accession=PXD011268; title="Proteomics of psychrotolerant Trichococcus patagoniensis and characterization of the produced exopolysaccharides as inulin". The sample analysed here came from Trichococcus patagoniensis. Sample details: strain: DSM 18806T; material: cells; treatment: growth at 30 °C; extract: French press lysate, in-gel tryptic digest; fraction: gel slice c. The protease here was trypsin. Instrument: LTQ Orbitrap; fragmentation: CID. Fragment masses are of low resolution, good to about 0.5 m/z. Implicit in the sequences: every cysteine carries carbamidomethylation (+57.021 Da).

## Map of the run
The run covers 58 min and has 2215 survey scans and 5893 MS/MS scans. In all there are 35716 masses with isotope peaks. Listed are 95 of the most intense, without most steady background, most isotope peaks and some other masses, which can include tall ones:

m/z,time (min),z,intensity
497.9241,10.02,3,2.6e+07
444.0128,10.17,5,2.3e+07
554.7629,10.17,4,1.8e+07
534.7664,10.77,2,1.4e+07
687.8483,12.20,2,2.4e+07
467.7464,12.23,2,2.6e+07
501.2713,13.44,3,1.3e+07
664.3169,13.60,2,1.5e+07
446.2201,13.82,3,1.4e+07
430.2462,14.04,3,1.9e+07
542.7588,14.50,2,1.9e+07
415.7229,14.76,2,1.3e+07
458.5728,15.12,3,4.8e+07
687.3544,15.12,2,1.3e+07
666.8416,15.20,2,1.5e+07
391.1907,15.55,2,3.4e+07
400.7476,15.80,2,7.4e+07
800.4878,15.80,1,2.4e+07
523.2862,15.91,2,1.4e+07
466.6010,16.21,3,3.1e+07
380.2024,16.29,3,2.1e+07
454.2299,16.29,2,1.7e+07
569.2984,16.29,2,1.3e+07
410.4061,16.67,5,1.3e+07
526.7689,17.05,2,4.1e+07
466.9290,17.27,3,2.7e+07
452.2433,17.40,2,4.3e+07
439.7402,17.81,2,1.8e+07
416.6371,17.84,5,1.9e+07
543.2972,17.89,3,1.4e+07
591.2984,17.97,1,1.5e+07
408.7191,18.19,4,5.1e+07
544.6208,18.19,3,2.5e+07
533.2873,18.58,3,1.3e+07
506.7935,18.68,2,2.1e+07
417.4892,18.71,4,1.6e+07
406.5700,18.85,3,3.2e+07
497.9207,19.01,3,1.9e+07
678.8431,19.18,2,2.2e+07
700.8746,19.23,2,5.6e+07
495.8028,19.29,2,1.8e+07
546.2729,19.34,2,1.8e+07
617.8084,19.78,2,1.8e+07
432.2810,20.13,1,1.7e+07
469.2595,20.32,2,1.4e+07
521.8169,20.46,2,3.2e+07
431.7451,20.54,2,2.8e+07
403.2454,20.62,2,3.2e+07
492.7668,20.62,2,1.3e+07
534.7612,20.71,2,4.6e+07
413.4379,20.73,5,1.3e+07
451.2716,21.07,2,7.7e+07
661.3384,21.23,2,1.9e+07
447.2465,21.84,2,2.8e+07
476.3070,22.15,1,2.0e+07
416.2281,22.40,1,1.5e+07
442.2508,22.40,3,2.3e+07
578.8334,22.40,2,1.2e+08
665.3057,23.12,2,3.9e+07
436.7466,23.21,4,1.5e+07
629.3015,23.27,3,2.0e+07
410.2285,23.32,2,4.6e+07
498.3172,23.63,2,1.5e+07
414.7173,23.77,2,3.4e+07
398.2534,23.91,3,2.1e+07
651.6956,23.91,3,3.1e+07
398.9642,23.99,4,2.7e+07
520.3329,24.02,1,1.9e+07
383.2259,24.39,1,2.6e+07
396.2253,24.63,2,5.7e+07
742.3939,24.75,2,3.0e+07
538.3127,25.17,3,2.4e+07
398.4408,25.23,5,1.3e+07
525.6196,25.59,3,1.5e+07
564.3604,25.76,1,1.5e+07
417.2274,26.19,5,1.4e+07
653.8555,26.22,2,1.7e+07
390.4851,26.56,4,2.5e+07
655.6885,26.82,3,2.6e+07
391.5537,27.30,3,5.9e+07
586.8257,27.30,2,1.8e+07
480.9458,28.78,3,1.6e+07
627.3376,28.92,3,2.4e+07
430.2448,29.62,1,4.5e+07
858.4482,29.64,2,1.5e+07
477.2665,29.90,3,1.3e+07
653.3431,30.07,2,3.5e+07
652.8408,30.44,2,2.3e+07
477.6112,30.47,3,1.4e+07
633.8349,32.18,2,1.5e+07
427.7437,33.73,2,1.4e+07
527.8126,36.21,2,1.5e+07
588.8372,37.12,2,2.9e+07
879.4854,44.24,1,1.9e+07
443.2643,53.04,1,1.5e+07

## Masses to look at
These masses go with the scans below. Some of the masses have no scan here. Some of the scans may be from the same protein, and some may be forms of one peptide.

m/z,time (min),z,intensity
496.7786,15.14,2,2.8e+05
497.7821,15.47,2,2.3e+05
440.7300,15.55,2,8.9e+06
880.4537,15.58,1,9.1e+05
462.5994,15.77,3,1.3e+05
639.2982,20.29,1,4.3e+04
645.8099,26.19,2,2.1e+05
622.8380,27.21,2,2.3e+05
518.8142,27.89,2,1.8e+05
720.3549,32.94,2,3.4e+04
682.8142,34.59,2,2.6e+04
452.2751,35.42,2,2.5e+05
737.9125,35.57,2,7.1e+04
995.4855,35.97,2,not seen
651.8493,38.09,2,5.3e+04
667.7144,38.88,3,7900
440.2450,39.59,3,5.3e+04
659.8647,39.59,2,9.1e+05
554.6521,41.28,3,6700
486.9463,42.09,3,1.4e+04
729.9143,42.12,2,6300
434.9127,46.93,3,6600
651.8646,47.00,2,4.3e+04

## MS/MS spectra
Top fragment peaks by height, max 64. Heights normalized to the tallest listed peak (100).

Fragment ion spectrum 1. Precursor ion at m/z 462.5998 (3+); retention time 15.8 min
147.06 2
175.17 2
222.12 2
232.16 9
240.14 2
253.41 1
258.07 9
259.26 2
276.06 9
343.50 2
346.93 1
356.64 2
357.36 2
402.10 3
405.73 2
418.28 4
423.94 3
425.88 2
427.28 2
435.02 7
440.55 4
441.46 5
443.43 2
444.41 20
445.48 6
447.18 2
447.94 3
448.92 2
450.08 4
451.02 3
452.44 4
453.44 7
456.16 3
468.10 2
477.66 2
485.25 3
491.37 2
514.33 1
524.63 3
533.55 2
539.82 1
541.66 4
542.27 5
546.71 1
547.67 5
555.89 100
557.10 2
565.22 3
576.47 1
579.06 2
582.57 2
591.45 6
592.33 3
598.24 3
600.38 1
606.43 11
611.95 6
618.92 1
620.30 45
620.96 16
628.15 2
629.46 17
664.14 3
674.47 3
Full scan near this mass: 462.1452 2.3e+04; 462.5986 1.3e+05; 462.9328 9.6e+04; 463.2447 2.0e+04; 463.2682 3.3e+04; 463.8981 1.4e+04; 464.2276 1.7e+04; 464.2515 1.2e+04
What it could be:
  RTVQLNRLEEK - 0.99
Ions assigned:
147.06 2 ?
175.17 2 ?
222.12 2 ?
232.16 9 ?
240.14 2 ?
253.41 1 ?
258.07 9 b2
259.26 2 ?
276.06 9 y2
343.50 2 ?
346.93 1 ?
356.64 2 ?
357.36 2 ?
402.10 3 ?
405.73 2 ?
418.28 4 ?
423.94 3 ?
425.88 2 ?
427.28 2 ?
435.02 7 ?
440.55 4 ?
441.46 5 ?
443.43 2 ?
444.41 20 ?
445.48 6 ?
447.18 2 ?
447.94 3 ?
448.92 2 ?
450.08 4 ?
451.02 3 ?
452.44 4 ?
453.44 7 ?
456.16 3 ?
468.10 2 ?
477.66 2 ?
485.25 3 b4
491.37 2 ?
514.33 1 ?
524.63 3 ?
533.55 2 ?
539.82 1 ?
541.66 4 ?
542.27 5 ?
546.71 1 ?
547.67 5 ?
555.89 100 b9 2+
557.10 2 ?
565.22 3 ?
576.47 1 ?
579.06 2 ?
582.57 2 ?
591.45 6 ?
592.33 3 ?
598.24 3 b5
600.38 1 ?
606.43 11 y10-H2O 2+
611.95 6 ?
618.92 1 ?
620.30 45 b10 2+
620.96 16 ?
628.15 2 ?
629.46 17 ?
664.14 3 ?
674.47 3 ?

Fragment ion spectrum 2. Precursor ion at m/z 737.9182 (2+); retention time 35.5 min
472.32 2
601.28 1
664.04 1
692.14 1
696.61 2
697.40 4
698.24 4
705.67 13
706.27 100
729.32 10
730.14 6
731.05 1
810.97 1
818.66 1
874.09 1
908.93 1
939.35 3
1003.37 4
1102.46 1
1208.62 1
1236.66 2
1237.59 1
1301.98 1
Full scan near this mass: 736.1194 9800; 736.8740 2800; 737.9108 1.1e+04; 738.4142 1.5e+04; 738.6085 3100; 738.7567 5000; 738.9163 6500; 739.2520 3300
What it could be:
  RVNM(+15.99)FPLEVVVR - 0.90
Ions assigned:
472.32 2 ?
601.28 1 y5
664.04 1 ?
692.14 1 ?
696.61 2 ?
697.40 4 y6-NH3
698.24 4 ?
705.67 13 ?
706.27 100 ?
729.32 10 ?
730.14 6 ?
731.05 1 ?
810.97 1 ?
818.66 1 ?
874.09 1 ?
908.93 1 ?
939.35 3 ?
1003.37 4 b8
1102.46 1 b9
1208.62 1 ?
1236.66 2 ?
1237.59 1 ?
1301.98 1 ?

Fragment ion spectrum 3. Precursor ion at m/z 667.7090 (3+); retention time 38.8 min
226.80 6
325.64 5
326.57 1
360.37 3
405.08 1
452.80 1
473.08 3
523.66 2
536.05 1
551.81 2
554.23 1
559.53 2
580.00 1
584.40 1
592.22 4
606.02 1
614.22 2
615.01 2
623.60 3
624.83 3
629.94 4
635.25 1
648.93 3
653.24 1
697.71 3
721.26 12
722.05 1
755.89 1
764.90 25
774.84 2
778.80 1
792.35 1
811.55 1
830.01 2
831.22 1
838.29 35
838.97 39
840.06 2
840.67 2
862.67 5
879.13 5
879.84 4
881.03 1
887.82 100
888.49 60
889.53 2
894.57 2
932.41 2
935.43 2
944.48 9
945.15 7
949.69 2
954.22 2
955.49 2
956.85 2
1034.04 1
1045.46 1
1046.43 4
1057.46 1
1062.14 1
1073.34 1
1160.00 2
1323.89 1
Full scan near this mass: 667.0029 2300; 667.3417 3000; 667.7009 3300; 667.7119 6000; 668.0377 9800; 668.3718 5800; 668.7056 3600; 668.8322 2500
What it could be:
  ILVFSDVGQSELEPIRAK - 0.99
Ions assigned:
226.80 6 ?
325.64 5 ?
326.57 1 ?
360.37 3 ?
405.08 1 ?
452.80 1 ?
473.08 3 b4
523.66 2 b10 2+
536.05 1 ?
551.81 2 ?
554.23 1 ?
559.53 2 ?
580.00 1 ?
584.40 1 ?
592.22 4 y16 3+
606.02 1 ?
614.22 2 ?
615.01 2 ?
623.60 3 ?
624.83 3 ?
629.94 4 y17 3+
635.25 1 ?
648.93 3 ?
653.24 1 ?
697.71 3 ?
721.26 12 y13 2+
722.05 1 ?
755.89 1 ?
764.90 25 y14 2+
774.84 2 ?
778.80 1 ?
792.35 1 ?
811.55 1 ?
830.01 2 ?
831.22 1 ?
838.29 35 y15 2+
838.97 39 ?
840.06 2 ?
840.67 2 ?
862.67 5 ?
879.13 5 ?
879.84 4 ?
881.03 1 ?
887.82 100 y16 2+
888.49 60 ?
889.53 2 ?
894.57 2 ?
932.41 2 ?
935.43 2 ?
944.48 9 y17 2+
945.15 7 ?
949.69 2 ?
954.22 2 ?
955.49 2 y8
956.85 2 ?
1034.04 1 ?
1045.46 1 ?
1046.43 4 b10
1057.46 1 ?
1062.14 1 ?
1073.34 1 ?
1160.00 2 ?
1323.89 1 ?

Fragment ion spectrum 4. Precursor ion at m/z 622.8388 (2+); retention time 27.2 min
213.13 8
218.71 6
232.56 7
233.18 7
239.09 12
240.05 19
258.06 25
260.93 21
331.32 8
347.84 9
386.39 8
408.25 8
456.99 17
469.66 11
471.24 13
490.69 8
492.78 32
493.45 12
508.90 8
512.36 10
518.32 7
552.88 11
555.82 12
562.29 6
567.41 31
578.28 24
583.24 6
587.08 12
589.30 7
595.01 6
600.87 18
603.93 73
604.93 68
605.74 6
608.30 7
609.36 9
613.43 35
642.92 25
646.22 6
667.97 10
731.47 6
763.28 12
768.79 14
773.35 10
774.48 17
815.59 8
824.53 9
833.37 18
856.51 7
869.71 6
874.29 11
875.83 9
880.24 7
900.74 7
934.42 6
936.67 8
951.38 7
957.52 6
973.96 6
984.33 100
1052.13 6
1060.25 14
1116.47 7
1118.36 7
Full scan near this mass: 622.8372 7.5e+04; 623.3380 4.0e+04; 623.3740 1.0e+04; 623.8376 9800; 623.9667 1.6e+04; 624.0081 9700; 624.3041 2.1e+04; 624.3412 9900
What it could be:
  M(+15.99)IPQLQETIR - 0.95
Ions assigned:
213.13 8 ?
218.71 6 ?
232.56 7 ?
233.18 7 a2
239.09 12 ?
240.05 19 ?
258.06 25 ?
260.93 21 b2
331.32 8 ?
347.84 9 ?
386.39 8 ?
408.25 8 ?
456.99 17 ?
469.66 11 ?
471.24 13 ?
490.69 8 ?
492.78 32 y8 2+
493.45 12 ?
508.90 8 ?
512.36 10 ?
518.32 7 y4
552.88 11 ?
555.82 12 ?
562.29 6 ?
567.41 31 ?
578.28 24 ?
583.24 6 ?
587.08 12 ?
589.30 7 ?
595.01 6 ?
600.87 18 ?
603.93 73 ?
604.93 68 ?
605.74 6 ?
608.30 7 ?
609.36 9 ?
613.43 35 prec-H2O 2+
642.92 25 ?
646.22 6 y5
667.97 10 ?
731.47 6 ?
763.28 12 ?
768.79 14 ?
773.35 10 ?
774.48 17 ?
815.59 8 ?
824.53 9 ?
833.37 18 ?
856.51 7 b7
869.71 6 ?
874.29 11 ?
875.83 9 ?
880.24 7 ?
900.74 7 ?
934.42 6 ?
936.67 8 ?
951.38 7 ?
957.52 6 b8
973.96 6 ?
984.33 100 y8
1052.13 6 ?
1060.25 14 ?
1116.47 7 ?
1118.36 7 ?

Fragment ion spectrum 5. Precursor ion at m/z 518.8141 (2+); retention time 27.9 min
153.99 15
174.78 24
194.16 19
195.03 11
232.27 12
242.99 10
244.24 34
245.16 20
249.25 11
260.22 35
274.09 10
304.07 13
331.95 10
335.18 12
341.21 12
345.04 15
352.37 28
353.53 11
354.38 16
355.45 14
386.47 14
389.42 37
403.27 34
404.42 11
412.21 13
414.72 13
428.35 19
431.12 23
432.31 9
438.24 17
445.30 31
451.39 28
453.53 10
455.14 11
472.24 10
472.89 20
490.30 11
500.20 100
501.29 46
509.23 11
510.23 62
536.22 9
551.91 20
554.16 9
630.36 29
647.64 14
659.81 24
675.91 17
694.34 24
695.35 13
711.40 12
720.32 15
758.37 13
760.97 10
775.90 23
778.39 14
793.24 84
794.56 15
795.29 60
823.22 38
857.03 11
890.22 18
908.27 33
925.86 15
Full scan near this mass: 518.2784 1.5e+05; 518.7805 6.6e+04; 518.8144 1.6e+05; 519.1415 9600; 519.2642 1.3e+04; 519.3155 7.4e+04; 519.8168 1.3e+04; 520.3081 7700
What it could be:
  KLQFIYPK - 0.50
Ions assigned:
153.99 15 ?
174.78 24 ?
194.16 19 ?
195.03 11 ?
232.27 12 ?
242.99 10 ?
244.24 34 y2
245.16 20 ?
249.25 11 ?
260.22 35 ?
274.09 10 ?
304.07 13 ?
331.95 10 ?
335.18 12 ?
341.21 12 ?
345.04 15 ?
352.37 28 ?
353.53 11 ?
354.38 16 ?
355.45 14 ?
386.47 14 ?
389.42 37 ?
403.27 34 ?
404.42 11 ?
412.21 13 ?
414.72 13 ?
428.35 19 ?
431.12 23 ?
432.31 9 ?
438.24 17 ?
445.30 31 ?
451.39 28 ?
453.53 10 ?
455.14 11 ?
472.24 10 ?
472.89 20 ?
490.30 11 ?
500.20 100 b4-NH3
501.29 46 b4-NH3 isotope
509.23 11 ?
510.23 62 ?
536.22 9 ?
551.91 20 ?
554.16 9 ?
630.36 29 b5
647.64 14 ?
659.81 24 ?
675.91 17 ?
694.34 24 ?
695.35 13 ?
711.40 12 ?
720.32 15 ?
758.37 13 ?
760.97 10 ?
775.90 23 ?
778.39 14 ?
793.24 84 b6
794.56 15 ?
795.29 60 y6
823.22 38 ?
857.03 11 ?
890.22 18 ?
908.27 33 y7
925.86 15 ?

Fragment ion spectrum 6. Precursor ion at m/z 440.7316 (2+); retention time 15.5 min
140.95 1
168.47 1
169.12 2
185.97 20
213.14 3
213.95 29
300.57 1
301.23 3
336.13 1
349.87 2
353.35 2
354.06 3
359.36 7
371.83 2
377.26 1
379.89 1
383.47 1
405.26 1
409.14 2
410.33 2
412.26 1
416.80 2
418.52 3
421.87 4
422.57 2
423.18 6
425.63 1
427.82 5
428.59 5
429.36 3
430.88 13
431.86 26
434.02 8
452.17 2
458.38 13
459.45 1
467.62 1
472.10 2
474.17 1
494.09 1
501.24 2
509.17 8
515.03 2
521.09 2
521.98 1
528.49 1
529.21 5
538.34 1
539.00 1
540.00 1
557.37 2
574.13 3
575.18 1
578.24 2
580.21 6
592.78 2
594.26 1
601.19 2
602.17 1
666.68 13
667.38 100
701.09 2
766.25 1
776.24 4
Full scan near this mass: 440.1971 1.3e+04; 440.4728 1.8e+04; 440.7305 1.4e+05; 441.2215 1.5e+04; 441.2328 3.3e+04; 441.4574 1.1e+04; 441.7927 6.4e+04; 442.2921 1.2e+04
What it could be:
  NVSAGSFAK - 0.98
Ions assigned:
140.95 1 ?
168.47 1 ?
169.12 2 ?
185.97 20 a2
213.14 3 ?
213.95 29 b2
300.57 1 ?
301.23 3 b3
336.13 1 ?
349.87 2 ?
353.35 2 ?
354.06 3 b4-H2O
359.36 7 ?
371.83 2 ?
377.26 1 ?
379.89 1 ?
383.47 1 ?
405.26 1 ?
409.14 2 ?
410.33 2 ?
412.26 1 ?
416.80 2 ?
418.52 3 ?
421.87 4 ?
422.57 2 ?
423.18 6 ?
425.63 1 ?
427.82 5 ?
428.59 5 ?
429.36 3 ?
430.88 13 ?
431.86 26 prec-H2O 2+
434.02 8 ?
452.17 2 ?
458.38 13 ?
459.45 1 ?
467.62 1 ?
472.10 2 ?
474.17 1 ?
494.09 1 ?
501.24 2 ?
509.17 8 y5
515.03 2 ?
521.09 2 ?
521.98 1 ?
528.49 1 ?
529.21 5 ?
538.34 1 ?
539.00 1 ?
540.00 1 ?
557.37 2 ?
574.13 3 ?
575.18 1 ?
578.24 2 ?
580.21 6 y6
592.78 2 ?
594.26 1 ?
601.19 2 ?
602.17 1 ?
666.68 13 ?
667.38 100 y7
701.09 2 ?
766.25 1 ?
776.24 4 ?

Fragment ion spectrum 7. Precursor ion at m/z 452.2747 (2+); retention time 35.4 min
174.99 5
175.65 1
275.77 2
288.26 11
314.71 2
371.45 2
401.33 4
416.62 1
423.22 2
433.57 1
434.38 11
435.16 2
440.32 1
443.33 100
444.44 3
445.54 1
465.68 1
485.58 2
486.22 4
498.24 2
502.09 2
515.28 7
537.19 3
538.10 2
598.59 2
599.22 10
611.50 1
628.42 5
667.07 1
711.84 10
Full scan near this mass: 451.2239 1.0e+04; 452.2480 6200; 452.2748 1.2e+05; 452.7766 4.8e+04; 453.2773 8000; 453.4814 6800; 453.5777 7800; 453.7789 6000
What it could be:
  QFINLIR - 0.90
Ions assigned:
174.99 5 y1
175.65 1 ?
275.77 2 ?
288.26 11 y2
314.71 2 y5 2+
371.45 2 ?
401.33 4 y3
416.62 1 ?
423.22 2 ?
433.57 1 ?
434.38 11 ?
435.16 2 ?
440.32 1 ?
443.33 100 prec-H2O 2+
444.44 3 ?
445.54 1 ?
465.68 1 ?
485.58 2 ?
486.22 4 b4-NH3
498.24 2 ?
502.09 2 ?
515.28 7 y4
537.19 3 ?
538.10 2 ?
598.59 2 ?
599.22 10 b5-NH3
611.50 1 ?
628.42 5 y5
667.07 1 ?
711.84 10 ?

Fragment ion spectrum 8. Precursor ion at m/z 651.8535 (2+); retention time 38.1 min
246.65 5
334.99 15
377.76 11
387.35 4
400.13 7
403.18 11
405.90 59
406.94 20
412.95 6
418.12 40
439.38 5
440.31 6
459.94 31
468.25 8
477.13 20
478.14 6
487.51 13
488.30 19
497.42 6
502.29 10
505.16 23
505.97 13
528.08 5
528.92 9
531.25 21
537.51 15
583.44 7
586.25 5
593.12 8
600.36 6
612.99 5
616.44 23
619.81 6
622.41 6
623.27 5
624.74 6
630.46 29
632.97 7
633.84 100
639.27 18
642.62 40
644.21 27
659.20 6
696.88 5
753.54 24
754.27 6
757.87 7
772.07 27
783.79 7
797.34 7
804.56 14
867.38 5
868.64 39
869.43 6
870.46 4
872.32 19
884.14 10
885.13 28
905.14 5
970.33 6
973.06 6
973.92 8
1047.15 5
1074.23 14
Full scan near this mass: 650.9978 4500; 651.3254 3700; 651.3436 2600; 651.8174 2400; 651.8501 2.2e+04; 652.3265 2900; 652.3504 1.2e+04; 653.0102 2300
What it could be:
  DLTTDLLINER - 0.99
Ions assigned:
246.65 5 ?
334.99 15 ?
377.76 11 ?
387.35 4 ?
400.13 7 y3-H2O
403.18 11 a4
405.90 59 ?
406.94 20 ?
412.95 6 b4-H2O
418.12 40 y3
439.38 5 ?
440.31 6 ?
459.94 31 ?
468.25 8 ?
477.13 20 ?
478.14 6 ?
487.51 13 y8 2+
488.30 19 ?
497.42 6 ?
502.29 10 ?
505.16 23 ?
505.97 13 ?
528.08 5 b5-H2O
528.92 9 ?
531.25 21 y4
537.51 15 ?
583.44 7 ?
586.25 5 ?
593.12 8 ?
600.36 6 ?
612.99 5 ?
616.44 23 ?
619.81 6 ?
622.41 6 ?
623.27 5 ?
624.74 6 ?
630.46 29 ?
632.97 7 ?
633.84 100 ?
639.27 18 ?
642.62 40 prec-H2O 2+
644.21 27 y5
659.20 6 b6
696.88 5 ?
753.54 24 ?
754.27 6 b7-H2O
757.87 7 ?
772.07 27 b7
783.79 7 ?
797.34 7 ?
804.56 14 ?
867.38 5 b8-H2O
868.64 39 ?
869.43 6 ?
870.46 4 ?
872.32 19 y7
884.14 10 ?
885.13 28 b8
905.14 5 ?
970.33 6 ?
973.06 6 ?
973.92 8 ?
1047.15 5 ?
1074.23 14 y9

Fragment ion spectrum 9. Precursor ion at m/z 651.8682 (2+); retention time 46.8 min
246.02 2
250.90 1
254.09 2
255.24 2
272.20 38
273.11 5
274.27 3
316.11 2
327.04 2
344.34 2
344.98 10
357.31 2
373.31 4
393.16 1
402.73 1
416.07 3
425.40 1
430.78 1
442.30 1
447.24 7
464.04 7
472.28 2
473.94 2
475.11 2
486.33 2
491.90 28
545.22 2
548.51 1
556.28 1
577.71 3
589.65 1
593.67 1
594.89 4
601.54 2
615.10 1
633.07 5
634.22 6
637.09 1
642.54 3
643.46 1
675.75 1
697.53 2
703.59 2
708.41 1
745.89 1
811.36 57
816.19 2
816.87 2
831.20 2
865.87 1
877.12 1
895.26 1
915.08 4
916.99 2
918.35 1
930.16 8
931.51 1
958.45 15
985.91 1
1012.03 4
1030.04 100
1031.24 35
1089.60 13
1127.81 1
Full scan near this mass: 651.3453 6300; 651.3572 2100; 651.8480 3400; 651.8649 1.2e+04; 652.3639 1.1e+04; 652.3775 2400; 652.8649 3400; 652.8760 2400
What it could be:
  VNMFPLEVVVR - 0.99
Ions assigned:
246.02 2 ?
250.90 1 ?
254.09 2 ?
255.24 2 ?
272.20 38 ?
273.11 5 ?
274.27 3 ?
316.11 2 ?
327.04 2 ?
344.34 2 ?
344.98 10 b3
357.31 2 ?
373.31 4 y3
393.16 1 ?
402.73 1 ?
416.07 3 ?
425.40 1 ?
430.78 1 ?
442.30 1 ?
447.24 7 ?
464.04 7 a4
472.28 2 ?
473.94 2 ?
475.11 2 b4-NH3
486.33 2 ?
491.90 28 b4
545.22 2 y9 2+
548.51 1 ?
556.28 1 ?
577.71 3 ?
589.65 1 ?
593.67 1 ?
594.89 4 ?
601.54 2 ?
615.10 1 ?
633.07 5 ?
634.22 6 ?
637.09 1 ?
642.54 3 ?
643.46 1 ?
675.75 1 ?
697.53 2 ?
703.59 2 ?
708.41 1 ?
745.89 1 ?
811.36 57 y7
816.19 2 ?
816.87 2 ?
831.20 2 ?
865.87 1 ?
877.12 1 ?
895.26 1 ?
915.08 4 ?
916.99 2 ?
918.35 1 ?
930.16 8 ?
931.51 1 ?
958.45 15 y8
985.91 1 ?
1012.03 4 ?
1030.04 100 ?
1031.24 35 ?
1089.60 13 y9
1127.81 1 ?

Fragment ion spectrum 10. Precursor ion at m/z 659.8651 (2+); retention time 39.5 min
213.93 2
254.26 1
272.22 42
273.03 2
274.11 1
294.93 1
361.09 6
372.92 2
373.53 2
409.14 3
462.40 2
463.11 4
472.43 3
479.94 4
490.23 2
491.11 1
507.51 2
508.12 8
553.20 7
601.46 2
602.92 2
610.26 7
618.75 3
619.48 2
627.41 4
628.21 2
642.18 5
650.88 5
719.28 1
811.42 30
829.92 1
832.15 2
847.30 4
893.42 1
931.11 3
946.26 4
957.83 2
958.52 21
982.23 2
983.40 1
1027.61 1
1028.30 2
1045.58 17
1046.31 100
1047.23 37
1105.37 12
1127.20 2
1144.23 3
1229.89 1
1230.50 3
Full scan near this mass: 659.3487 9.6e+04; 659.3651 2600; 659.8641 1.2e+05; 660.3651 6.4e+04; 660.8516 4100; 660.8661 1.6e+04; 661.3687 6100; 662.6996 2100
Compared with scan 9, this peptide measures about 15.99 Da heavier. Recurring here: scan 9's y7 and y8. Shifted by that mass, divided by the ion's charge: that scan's b3 to 361.09, b4 to 508.12, y9 to 1105.37, y9 2+ to 553.20.
What it could be:
  VNM(+15.99)FPLEVVVR - 0.99
Ions assigned:
213.93 2 ?
254.26 1 ?
272.22 42 ?
273.03 2 ?
274.11 1 ?
294.93 1 ?
361.09 6 b3
372.92 2 ?
373.53 2 ?
409.14 3 ?
462.40 2 ?
463.11 4 ?
472.43 3 y4
479.94 4 ?
490.23 2 ?
491.11 1 ?
507.51 2 ?
508.12 8 b4
553.20 7 y9 2+
601.46 2 ?
602.92 2 ?
610.26 7 y10 2+
618.75 3 ?
619.48 2 ?
627.41 4 ?
628.21 2 ?
642.18 5 ?
650.88 5 prec-H2O 2+
719.28 1 ?
811.42 30 y7
829.92 1 ?
832.15 2 ?
847.30 4 b7
893.42 1 ?
931.11 3 ?
946.26 4 b8
957.83 2 ?
958.52 21 y8
982.23 2 ?
983.40 1 ?
1027.61 1 ?
1028.30 2 ?
1045.58 17 b9
1046.31 100 ?
1047.23 37 ?
1105.37 12 y9
1127.20 2 ?
1144.23 3 ?
1229.89 1 ?
1230.50 3 ?

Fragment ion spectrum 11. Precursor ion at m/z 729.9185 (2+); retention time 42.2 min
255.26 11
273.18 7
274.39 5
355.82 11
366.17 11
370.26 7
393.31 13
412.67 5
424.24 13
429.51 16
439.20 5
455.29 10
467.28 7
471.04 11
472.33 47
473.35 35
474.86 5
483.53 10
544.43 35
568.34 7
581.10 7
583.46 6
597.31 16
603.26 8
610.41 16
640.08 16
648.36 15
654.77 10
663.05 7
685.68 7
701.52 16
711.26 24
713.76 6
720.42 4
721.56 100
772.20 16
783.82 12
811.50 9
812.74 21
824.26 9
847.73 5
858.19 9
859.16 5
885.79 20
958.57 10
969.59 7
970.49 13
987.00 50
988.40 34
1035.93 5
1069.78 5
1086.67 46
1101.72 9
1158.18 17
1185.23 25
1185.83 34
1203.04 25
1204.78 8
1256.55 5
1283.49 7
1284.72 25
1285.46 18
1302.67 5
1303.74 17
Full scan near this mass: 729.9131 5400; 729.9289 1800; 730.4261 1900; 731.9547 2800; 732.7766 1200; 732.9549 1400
Compared with scan 9, this peptide measures about 156.10 Da heavier. The peaks in common include that scan's y7 and y8. Moved by the same mass: that scan's b4 to 648.36 (b5 here).
What it could be:
  RVNMFPLEVVVR - 0.99
Ions assigned:
255.26 11 ?
273.18 7 ?
274.39 5 ?
355.82 11 ?
366.17 11 ?
370.26 7 b3
393.31 13 ?
412.67 5 ?
424.24 13 ?
429.51 16 ?
439.20 5 ?
455.29 10 y4-NH3
467.28 7 ?
471.04 11 ?
472.33 47 y4
473.35 35 ?
474.86 5 ?
483.53 10 ?
544.43 35 ?
568.34 7 ?
581.10 7 ?
583.46 6 y5-H2O
597.31 16 ?
603.26 8 ?
610.41 16 ?
640.08 16 ?
648.36 15 b5
654.77 10 ?
663.05 7 ?
685.68 7 ?
701.52 16 ?
711.26 24 ?
713.76 6 ?
720.42 4 ?
721.56 100 ?
772.20 16 ?
783.82 12 ?
811.50 9 y7
812.74 21 ?
824.26 9 ?
847.73 5 ?
858.19 9 ?
859.16 5 ?
885.79 20 ?
958.57 10 y8
969.59 7 b8-H2O
970.49 13 b8-NH3
987.00 50 ?
988.40 34 ?
1035.93 5 ?
1069.78 5 ?
1086.67 46 b9
1101.72 9 ?
1158.18 17 ?
1185.23 25 ?
1185.83 34 b10
1203.04 25 ?
1204.78 8 ?
1256.55 5 ?
1283.49 7 ?
1284.72 25 b11
1285.46 18 ?
1302.67 5 y11
1303.74 17 ?

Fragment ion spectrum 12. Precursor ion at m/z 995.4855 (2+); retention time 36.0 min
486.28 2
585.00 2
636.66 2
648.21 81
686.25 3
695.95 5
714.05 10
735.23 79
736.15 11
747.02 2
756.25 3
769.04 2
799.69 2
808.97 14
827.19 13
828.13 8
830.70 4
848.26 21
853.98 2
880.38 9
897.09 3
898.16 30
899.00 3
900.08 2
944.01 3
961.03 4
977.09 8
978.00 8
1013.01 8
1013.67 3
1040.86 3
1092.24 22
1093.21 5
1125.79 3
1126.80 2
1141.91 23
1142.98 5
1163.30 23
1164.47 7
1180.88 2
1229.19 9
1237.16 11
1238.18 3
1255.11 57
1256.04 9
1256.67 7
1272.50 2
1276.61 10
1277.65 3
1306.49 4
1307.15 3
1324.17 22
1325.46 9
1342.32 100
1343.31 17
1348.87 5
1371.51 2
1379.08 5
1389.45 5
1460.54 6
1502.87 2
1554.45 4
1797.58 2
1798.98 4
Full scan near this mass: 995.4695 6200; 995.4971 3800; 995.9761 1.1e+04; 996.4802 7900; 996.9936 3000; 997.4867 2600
What it could be:
  TAEGEIILADEISPDTCR - 0.90
Ions assigned:
486.28 2 ?
585.00 2 ?
636.66 2 ?
648.21 81 y5
686.25 3 ?
695.95 5 ?
714.05 10 b7
735.23 79 y6
736.15 11 y6 isotope
747.02 2 ?
756.25 3 ?
769.04 2 ?
799.69 2 ?
808.97 14 ?
827.19 13 b8
828.13 8 b8 isotope
830.70 4 ?
848.26 21 y7
853.98 2 ?
880.38 9 b9-H2O
897.09 3 ?
898.16 30 b9
899.00 3 b9 isotope
900.08 2 ?
944.01 3 ?
961.03 4 ?
977.09 8 y8
978.00 8 ?
1013.01 8 ?
1013.67 3 ?
1040.86 3 ?
1092.24 22 y9
1093.21 5 y9 isotope
1125.79 3 ?
1126.80 2 ?
1141.91 23 ?
1142.98 5 ?
1163.30 23 y10
1164.47 7 y10 isotope
1180.88 2 ?
1229.19 9 ?
1237.16 11 ?
1238.18 3 ?
1255.11 57 ?
1256.04 9 ?
1256.67 7 ?
1272.50 2 ?
1276.61 10 y11
1277.65 3 y11 isotope
1306.49 4 ?
1307.15 3 ?
1324.17 22 ?
1325.46 9 ?
1342.32 100 b13
1343.31 17 b13 isotope
1348.87 5 ?
1371.51 2 y12-H2O
1379.08 5 ?
1389.45 5 y12
1460.54 6 ?
1502.87 2 ?
1554.45 4 b15
1797.58 2 b17-H2O
1798.98 4 ?

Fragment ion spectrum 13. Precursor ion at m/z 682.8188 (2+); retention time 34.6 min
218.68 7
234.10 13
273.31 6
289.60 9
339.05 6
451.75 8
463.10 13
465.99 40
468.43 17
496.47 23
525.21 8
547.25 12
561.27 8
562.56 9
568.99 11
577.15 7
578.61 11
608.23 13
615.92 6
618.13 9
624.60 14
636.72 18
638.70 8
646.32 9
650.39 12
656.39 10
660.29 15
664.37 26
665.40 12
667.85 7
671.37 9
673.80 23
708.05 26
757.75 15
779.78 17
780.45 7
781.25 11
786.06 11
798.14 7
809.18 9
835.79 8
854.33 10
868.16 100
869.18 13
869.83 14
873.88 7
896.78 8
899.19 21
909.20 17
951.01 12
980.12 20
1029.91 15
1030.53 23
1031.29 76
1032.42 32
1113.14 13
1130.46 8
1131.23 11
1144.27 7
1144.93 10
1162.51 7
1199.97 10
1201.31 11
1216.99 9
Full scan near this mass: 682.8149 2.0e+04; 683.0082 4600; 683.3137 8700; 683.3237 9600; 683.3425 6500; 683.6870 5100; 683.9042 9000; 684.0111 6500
What it could be:
  YGLYCEIMTSK - 0.99
Ions assigned:
218.68 7 ?
234.10 13 y2
273.31 6 ?
289.60 9 ?
339.05 6 ?
451.75 8 ?
463.10 13 ?
465.99 40 y4
468.43 17 ?
496.47 23 ?
525.21 8 ?
547.25 12 ?
561.27 8 y5-H2O
562.56 9 ?
568.99 11 ?
577.15 7 ?
578.61 11 ?
608.23 13 ?
615.92 6 ?
618.13 9 ?
624.60 14 ?
636.72 18 ?
638.70 8 ?
646.32 9 ?
650.39 12 ?
656.39 10 ?
660.29 15 ?
664.37 26 ?
665.40 12 ?
667.85 7 ?
671.37 9 ?
673.80 23 prec-H2O 2+
708.05 26 y6
757.75 15 ?
779.78 17 ?
780.45 7 ?
781.25 11 ?
786.06 11 b6
798.14 7 ?
809.18 9 ?
835.79 8 ?
854.33 10 ?
868.16 100 y7
869.18 13 y7 isotope
869.83 14 ?
873.88 7 ?
896.78 8 ?
899.19 21 b7
909.20 17 ?
951.01 12 ?
980.12 20 ?
1029.91 15 ?
1030.53 23 ?
1031.29 76 y8
1032.42 32 y8 isotope
1113.14 13 ?
1130.46 8 ?
1131.23 11 b9
1144.27 7 y9
1144.93 10 ?
1162.51 7 ?
1199.97 10 ?
1201.31 11 y10
1216.99 9 ?

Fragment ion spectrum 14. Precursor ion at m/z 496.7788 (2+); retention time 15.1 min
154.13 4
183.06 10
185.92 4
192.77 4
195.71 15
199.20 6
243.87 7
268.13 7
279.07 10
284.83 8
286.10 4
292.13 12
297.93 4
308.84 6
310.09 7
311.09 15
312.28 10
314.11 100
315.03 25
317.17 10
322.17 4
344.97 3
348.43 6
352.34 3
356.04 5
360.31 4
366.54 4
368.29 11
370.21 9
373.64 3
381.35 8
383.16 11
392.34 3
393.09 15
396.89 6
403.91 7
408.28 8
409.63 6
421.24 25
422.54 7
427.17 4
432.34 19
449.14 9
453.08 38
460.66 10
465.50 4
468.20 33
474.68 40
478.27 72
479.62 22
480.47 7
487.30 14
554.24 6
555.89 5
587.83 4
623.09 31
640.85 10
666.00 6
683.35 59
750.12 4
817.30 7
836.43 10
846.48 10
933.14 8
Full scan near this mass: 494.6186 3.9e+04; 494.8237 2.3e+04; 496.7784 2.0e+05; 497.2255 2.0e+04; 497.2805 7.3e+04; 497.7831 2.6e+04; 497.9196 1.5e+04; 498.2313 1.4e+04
What it could be:
  RVNALEYK - 0.50
Ions assigned:
154.13 4 ?
183.06 10 ?
185.92 4 ?
192.77 4 ?
195.71 15 ?
199.20 6 ?
243.87 7 ?
268.13 7 ?
279.07 10 ?
284.83 8 ?
286.10 4 ?
292.13 12 y2-H2O
297.93 4 ?
308.84 6 ?
310.09 7 y2
311.09 15 ?
312.28 10 ?
314.11 100 ?
315.03 25 ?
317.17 10 ?
322.17 4 ?
344.97 3 ?
348.43 6 ?
352.34 3 b3-H2O
356.04 5 ?
360.31 4 ?
366.54 4 ?
368.29 11 ?
370.21 9 b3
373.64 3 ?
381.35 8 ?
383.16 11 ?
392.34 3 ?
393.09 15 ?
396.89 6 ?
403.91 7 ?
408.28 8 ?
409.63 6 ?
421.24 25 y3-H2O
422.54 7 ?
427.17 4 ?
432.34 19 ?
449.14 9 ?
453.08 38 ?
460.66 10 ?
465.50 4 ?
468.20 33 ?
474.68 40 ?
478.27 72 ?
479.62 22 ?
480.47 7 ?
487.30 14 ?
554.24 6 b5
555.89 5 ?
587.83 4 ?
623.09 31 y5
640.85 10 ?
666.00 6 ?
683.35 59 b6
750.12 4 ?
817.30 7 ?
836.43 10 y7
846.48 10 b7
933.14 8 ?

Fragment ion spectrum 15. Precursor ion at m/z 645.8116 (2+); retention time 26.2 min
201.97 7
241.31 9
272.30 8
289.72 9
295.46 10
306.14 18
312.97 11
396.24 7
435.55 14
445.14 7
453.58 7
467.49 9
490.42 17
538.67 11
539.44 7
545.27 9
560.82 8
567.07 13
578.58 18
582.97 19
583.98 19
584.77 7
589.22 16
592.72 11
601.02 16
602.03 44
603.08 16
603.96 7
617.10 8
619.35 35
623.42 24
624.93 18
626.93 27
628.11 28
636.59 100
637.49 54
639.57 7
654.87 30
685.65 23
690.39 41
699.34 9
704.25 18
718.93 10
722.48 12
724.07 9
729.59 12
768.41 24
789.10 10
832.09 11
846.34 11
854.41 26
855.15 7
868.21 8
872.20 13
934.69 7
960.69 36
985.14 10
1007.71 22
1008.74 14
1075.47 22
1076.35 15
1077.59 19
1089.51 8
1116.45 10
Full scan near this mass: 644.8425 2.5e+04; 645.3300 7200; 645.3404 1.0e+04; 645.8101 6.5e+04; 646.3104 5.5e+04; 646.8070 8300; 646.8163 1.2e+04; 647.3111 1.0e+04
What it could be:
  NSENGVAEAIMR - 0.99
Ions assigned:
201.97 7 b2
241.31 9 ?
272.30 8 ?
289.72 9 ?
295.46 10 ?
306.14 18 y2
312.97 11 ?
396.24 7 ?
435.55 14 ?
445.14 7 b4
453.58 7 ?
467.49 9 ?
490.42 17 y4
538.67 11 ?
539.44 7 ?
545.27 9 y10 2+
560.82 8 ?
567.07 13 ?
578.58 18 ?
582.97 19 ?
583.98 19 ?
584.77 7 ?
589.22 16 ?
592.72 11 ?
601.02 16 ?
602.03 44 ?
603.08 16 ?
603.96 7 ?
617.10 8 ?
619.35 35 y5
623.42 24 ?
624.93 18 ?
626.93 27 ?
628.11 28 ?
636.59 100 prec-H2O 2+
637.49 54 ?
639.57 7 ?
654.87 30 ?
685.65 23 ?
690.39 41 y6
699.34 9 ?
704.25 18 ?
718.93 10 ?
722.48 12 ?
724.07 9 ?
729.59 12 ?
768.41 24 ?
789.10 10 ?
832.09 11 ?
846.34 11 y8
854.41 26 b9-H2O
855.15 7 ?
868.21 8 ?
872.20 13 b9
934.69 7 ?
960.69 36 y9
985.14 10 ?
1007.71 22 ?
1008.74 14 ?
1075.47 22 ?
1076.35 15 ?
1077.59 19 ?
1089.51 8 y10
1116.45 10 b11

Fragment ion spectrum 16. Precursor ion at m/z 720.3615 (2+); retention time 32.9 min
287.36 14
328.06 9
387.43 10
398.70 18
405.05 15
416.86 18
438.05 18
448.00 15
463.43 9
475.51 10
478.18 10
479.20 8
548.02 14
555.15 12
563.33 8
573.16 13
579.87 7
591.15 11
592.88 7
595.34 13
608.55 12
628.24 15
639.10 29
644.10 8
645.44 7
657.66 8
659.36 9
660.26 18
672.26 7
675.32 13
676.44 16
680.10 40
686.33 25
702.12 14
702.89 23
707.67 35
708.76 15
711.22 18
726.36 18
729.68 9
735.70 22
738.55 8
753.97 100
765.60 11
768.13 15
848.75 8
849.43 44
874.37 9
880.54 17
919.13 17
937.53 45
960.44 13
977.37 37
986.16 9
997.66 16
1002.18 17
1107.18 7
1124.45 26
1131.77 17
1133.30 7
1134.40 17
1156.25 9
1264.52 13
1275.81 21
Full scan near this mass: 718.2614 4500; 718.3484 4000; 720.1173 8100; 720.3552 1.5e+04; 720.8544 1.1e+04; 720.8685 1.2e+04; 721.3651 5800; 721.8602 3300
What it could be:
  TDVFQYPAIEEK - 0.90
Ions assigned:
287.36 14 ?
328.06 9 ?
387.43 10 ?
398.70 18 ?
405.05 15 y3
416.86 18 ?
438.05 18 ?
448.00 15 ?
463.43 9 ?
475.51 10 ?
478.18 10 ?
479.20 8 ?
548.02 14 ?
555.15 12 ?
563.33 8 a5
573.16 13 b5-H2O
579.87 7 ?
591.15 11 b5
592.88 7 ?
595.34 13 ?
608.55 12 ?
628.24 15 ?
639.10 29 ?
644.10 8 ?
645.44 7 ?
657.66 8 ?
659.36 9 ?
660.26 18 ?
672.26 7 ?
675.32 13 ?
676.44 16 ?
680.10 40 ?
686.33 25 y6
702.12 14 ?
702.89 23 ?
707.67 35 ?
708.76 15 ?
711.22 18 prec-H2O 2+
726.36 18 ?
729.68 9 ?
735.70 22 ?
738.55 8 ?
753.97 100 b6
765.60 11 ?
768.13 15 ?
848.75 8 ?
849.43 44 y7
874.37 9 ?
880.54 17 ?
919.13 17 ?
937.53 45 ?
960.44 13 y8-NH3
977.37 37 y8
986.16 9 ?
997.66 16 ?
1002.18 17 ?
1107.18 7 ?
1124.45 26 y9
1131.77 17 ?
1133.30 7 ?
1134.40 17 ?
1156.25 9 ?
1264.52 13 ?
1275.81 21 ?

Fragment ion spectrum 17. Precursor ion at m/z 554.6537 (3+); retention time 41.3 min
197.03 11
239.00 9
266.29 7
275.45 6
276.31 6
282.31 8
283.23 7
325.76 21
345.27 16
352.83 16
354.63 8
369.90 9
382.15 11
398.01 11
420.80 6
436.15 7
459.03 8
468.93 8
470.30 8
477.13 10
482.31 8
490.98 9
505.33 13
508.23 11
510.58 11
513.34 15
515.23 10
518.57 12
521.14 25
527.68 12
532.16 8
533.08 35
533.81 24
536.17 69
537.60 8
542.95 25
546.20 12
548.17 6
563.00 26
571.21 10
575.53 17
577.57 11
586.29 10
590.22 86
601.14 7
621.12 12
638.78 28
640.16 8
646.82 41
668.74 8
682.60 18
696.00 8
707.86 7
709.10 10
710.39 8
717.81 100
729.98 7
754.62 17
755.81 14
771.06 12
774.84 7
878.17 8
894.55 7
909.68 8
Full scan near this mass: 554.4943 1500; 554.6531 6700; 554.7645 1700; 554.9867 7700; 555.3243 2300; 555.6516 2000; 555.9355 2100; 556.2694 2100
What it could be:
  INAALIEM(+15.99)FKGIGIR - 0.99
Ions assigned:
197.03 11 ?
239.00 9 ?
266.29 7 ?
275.45 6 ?
276.31 6 ?
282.31 8 ?
283.23 7 ?
325.76 21 ?
345.27 16 y3
352.83 16 ?
354.63 8 ?
369.90 9 ?
382.15 11 ?
398.01 11 ?
420.80 6 ?
436.15 7 ?
459.03 8 ?
468.93 8 ?
470.30 8 ?
477.13 10 ?
482.31 8 ?
490.98 9 ?
505.33 13 ?
508.23 11 ?
510.58 11 b9 2+
513.34 15 ?
515.23 10 y5
518.57 12 ?
521.14 25 ?
527.68 12 ?
532.16 8 ?
533.08 35 ?
533.81 24 y9 2+
536.17 69 ?
537.60 8 ?
542.95 25 ?
546.20 12 ?
548.17 6 ?
563.00 26 ?
571.21 10 ?
575.53 17 ?
577.57 11 ?
586.29 10 ?
590.22 86 y10 2+
601.14 7 ?
621.12 12 ?
638.78 28 ?
640.16 8 ?
646.82 41 y11 2+
668.74 8 ?
682.60 18 y12 2+
696.00 8 ?
707.86 7 ?
709.10 10 ?
710.39 8 ?
717.81 100 y13 2+
729.98 7 ?
754.62 17 ?
755.81 14 ?
771.06 12 ?
774.84 7 y14 2+
878.17 8 ?
894.55 7 ?
909.68 8 ?

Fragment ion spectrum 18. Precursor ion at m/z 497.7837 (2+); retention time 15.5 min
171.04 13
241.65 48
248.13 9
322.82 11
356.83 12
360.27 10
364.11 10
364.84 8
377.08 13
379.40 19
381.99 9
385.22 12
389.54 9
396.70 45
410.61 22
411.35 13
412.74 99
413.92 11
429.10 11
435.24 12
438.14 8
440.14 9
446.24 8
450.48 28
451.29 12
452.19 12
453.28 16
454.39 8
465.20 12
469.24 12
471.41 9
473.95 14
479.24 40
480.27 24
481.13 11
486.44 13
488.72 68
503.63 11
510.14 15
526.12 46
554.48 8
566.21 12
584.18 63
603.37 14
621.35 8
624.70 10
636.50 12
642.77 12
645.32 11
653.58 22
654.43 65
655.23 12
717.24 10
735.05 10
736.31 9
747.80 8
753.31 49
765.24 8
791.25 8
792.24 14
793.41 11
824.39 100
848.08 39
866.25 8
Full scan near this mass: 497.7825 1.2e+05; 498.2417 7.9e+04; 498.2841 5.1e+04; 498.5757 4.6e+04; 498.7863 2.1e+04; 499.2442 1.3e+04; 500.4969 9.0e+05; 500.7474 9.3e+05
What it could be:
  GIAVKDYTK - 0.99
Ions assigned:
171.04 13 b2
241.65 48 ?
248.13 9 y2
322.82 11 ?
356.83 12 ?
360.27 10 ?
364.11 10 ?
364.84 8 ?
377.08 13 ?
379.40 19 ?
381.99 9 ?
385.22 12 ?
389.54 9 ?
396.70 45 ?
410.61 22 ?
411.35 13 ?
412.74 99 y7 2+
413.92 11 ?
429.10 11 ?
435.24 12 ?
438.14 8 ?
440.14 9 ?
446.24 8 ?
450.48 28 ?
451.29 12 ?
452.19 12 ?
453.28 16 ?
454.39 8 ?
465.20 12 ?
469.24 12 b5
471.41 9 ?
473.95 14 ?
479.24 40 ?
480.27 24 ?
481.13 11 ?
486.44 13 ?
488.72 68 prec-H2O 2+
503.63 11 ?
510.14 15 ?
526.12 46 y4
554.48 8 ?
566.21 12 b6-H2O
584.18 63 b6
603.37 14 ?
621.35 8 ?
624.70 10 ?
636.50 12 ?
642.77 12 ?
645.32 11 ?
653.58 22 ?
654.43 65 y5
655.23 12 y5 isotope
717.24 10 ?
735.05 10 ?
736.31 9 y6-NH3
747.80 8 ?
753.31 49 y6
765.24 8 ?
791.25 8 ?
792.24 14 ?
793.41 11 ?
824.39 100 y7
848.08 39 ?
866.25 8 ?

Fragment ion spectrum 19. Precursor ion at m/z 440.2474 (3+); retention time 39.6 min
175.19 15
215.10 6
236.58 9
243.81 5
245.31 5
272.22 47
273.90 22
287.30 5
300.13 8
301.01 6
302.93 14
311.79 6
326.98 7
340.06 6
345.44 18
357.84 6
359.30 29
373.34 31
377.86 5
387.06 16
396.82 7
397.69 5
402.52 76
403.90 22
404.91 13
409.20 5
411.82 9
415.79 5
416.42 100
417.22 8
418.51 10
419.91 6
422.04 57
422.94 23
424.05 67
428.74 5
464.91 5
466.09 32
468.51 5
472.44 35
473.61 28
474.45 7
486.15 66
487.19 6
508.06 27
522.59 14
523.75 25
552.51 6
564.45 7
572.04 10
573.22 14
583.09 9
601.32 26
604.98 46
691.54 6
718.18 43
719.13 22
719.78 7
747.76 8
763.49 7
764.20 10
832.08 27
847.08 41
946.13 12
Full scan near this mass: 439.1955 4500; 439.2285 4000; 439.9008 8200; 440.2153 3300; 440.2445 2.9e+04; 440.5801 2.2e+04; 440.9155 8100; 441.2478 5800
The same neutral mass as scan 10, in a different charge state and at about the same time. The peaks in common include scan 10's b4, b7, b8 and y4.
What it could be:
  VNM(+15.99)FPLEVVVR - 0.99
Ions assigned:
175.19 15 y1
215.10 6 ?
236.58 9 y4 2+
243.81 5 ?
245.31 5 ?
272.22 47 ?
273.90 22 y2
287.30 5 ?
300.13 8 ?
301.01 6 ?
302.93 14 b5 2+
311.79 6 ?
326.98 7 ?
340.06 6 ?
345.44 18 ?
357.84 6 y6 2+
359.30 29 ?
373.34 31 y3
377.86 5 ?
387.06 16 ?
396.82 7 ?
397.69 5 ?
402.52 76 ?
403.90 22 ?
404.91 13 ?
409.20 5 ?
411.82 9 ?
415.79 5 ?
416.42 100 ?
417.22 8 ?
418.51 10 ?
419.91 6 ?
422.04 57 ?
422.94 23 ?
424.05 67 b7 2+
428.74 5 ?
464.91 5 ?
466.09 32 ?
468.51 5 ?
472.44 35 y4
473.61 28 ?
474.45 7 ?
486.15 66 ?
487.19 6 ?
508.06 27 b4
522.59 14 ?
523.75 25 b9 2+
552.51 6 ?
564.45 7 ?
572.04 10 ?
573.22 14 b10 2+
583.09 9 ?
601.32 26 y5
604.98 46 b5
691.54 6 ?
718.18 43 b6
719.13 22 b6 isotope
719.78 7 ?
747.76 8 ?
763.49 7 ?
764.20 10 ?
832.08 27 ?
847.08 41 b7
946.13 12 b8

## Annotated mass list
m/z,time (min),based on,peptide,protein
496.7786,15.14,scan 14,RVNALEYK (uncertain),"atpD, if the peptide is right"
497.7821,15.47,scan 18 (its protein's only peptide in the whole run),GIAVKDYTK,Uncharacterized protein (A0A2T5IF50) (rests on one peptide)
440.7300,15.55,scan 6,NVSAGSFAK,purC
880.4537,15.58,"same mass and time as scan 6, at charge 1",NVSAGSFAK,purC
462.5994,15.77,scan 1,RTVQLNRLEEK,tRNA1(Val) A37 N6-methylase TrmN6 (A0A2T5IFV5)
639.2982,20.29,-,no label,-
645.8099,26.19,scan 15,NSENGVAEAIMR,Cof subfamily protein (Haloacid dehalogenase superfamily)/HAD superfamily hydrolase (TIGR01484 family) (A0A2T5IBP5)
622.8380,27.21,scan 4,M(+15.99)IPQLQETIR,atpD
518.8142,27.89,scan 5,KLQFIYPK (uncertain),"tRNA1(Val) A37 N6-methylase TrmN6 (A0A2T5IFV5), if the peptide is right"
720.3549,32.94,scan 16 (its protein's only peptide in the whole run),TDVFQYPAIEEK,Glycerophosphoryl diester phosphodiesterase (A0A2T5IKH3) (rests on one peptide)
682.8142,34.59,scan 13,YGLYCEIMTSK,Cof subfamily protein (Haloacid dehalogenase superfamily)/HAD superfamily hydrolase (TIGR01484 family) (A0A2T5IBP5)
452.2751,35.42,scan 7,QFINLIR,atpD
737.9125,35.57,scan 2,RVNM(+15.99)FPLEVVVR,purC
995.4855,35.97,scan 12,TAEGEIILADEISPDTCR,purC
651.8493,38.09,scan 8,DLTTDLLINER,rplQ
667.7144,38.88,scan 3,ILVFSDVGQSELEPIRAK,Cof subfamily protein (Haloacid dehalogenase superfamily)/HAD superfamily hydrolase (TIGR01484 family) (A0A2T5IBP5)
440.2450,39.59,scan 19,VNM(+15.99)FPLEVVVR,purC
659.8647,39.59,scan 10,VNM(+15.99)FPLEVVVR,purC
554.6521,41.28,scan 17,INAALIEM(+15.99)FKGIGIR,purC
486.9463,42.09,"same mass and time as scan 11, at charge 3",RVNMFPLEVVVR,purC
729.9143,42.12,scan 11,RVNMFPLEVVVR,purC
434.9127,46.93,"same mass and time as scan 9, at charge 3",VNMFPLEVVVR,purC
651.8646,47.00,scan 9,VNMFPLEVVVR,purC

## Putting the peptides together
- Scans 2, 6, 9, 10, 11, 12, 17 and 19: 5 peptides of Phosphoribosylaminoimidazole-succinocarboxamide synthase (purC, A0A2T5IIL1). These scans cover residues 83-103, 158-172 and 183-200 of its 236 residues.
- Scans 3, 13 and 15: 3 peptides of Cof subfamily protein (Haloacid dehalogenase superfamily)/HAD superfamily hydrolase (TIGR01484 family) (C8U37_12317, A0A2T5IBP5). These scans cover residues 98-108, 171-188 and 272-283 of its 289 residues.
- Scans 4 and 7: 2 peptides of V-type ATP synthase subunit D (atpD, A0A2T5IRF9). These scans cover residues 40-46 and 176-185 of its 211 residues. Scan 14 may belong here too.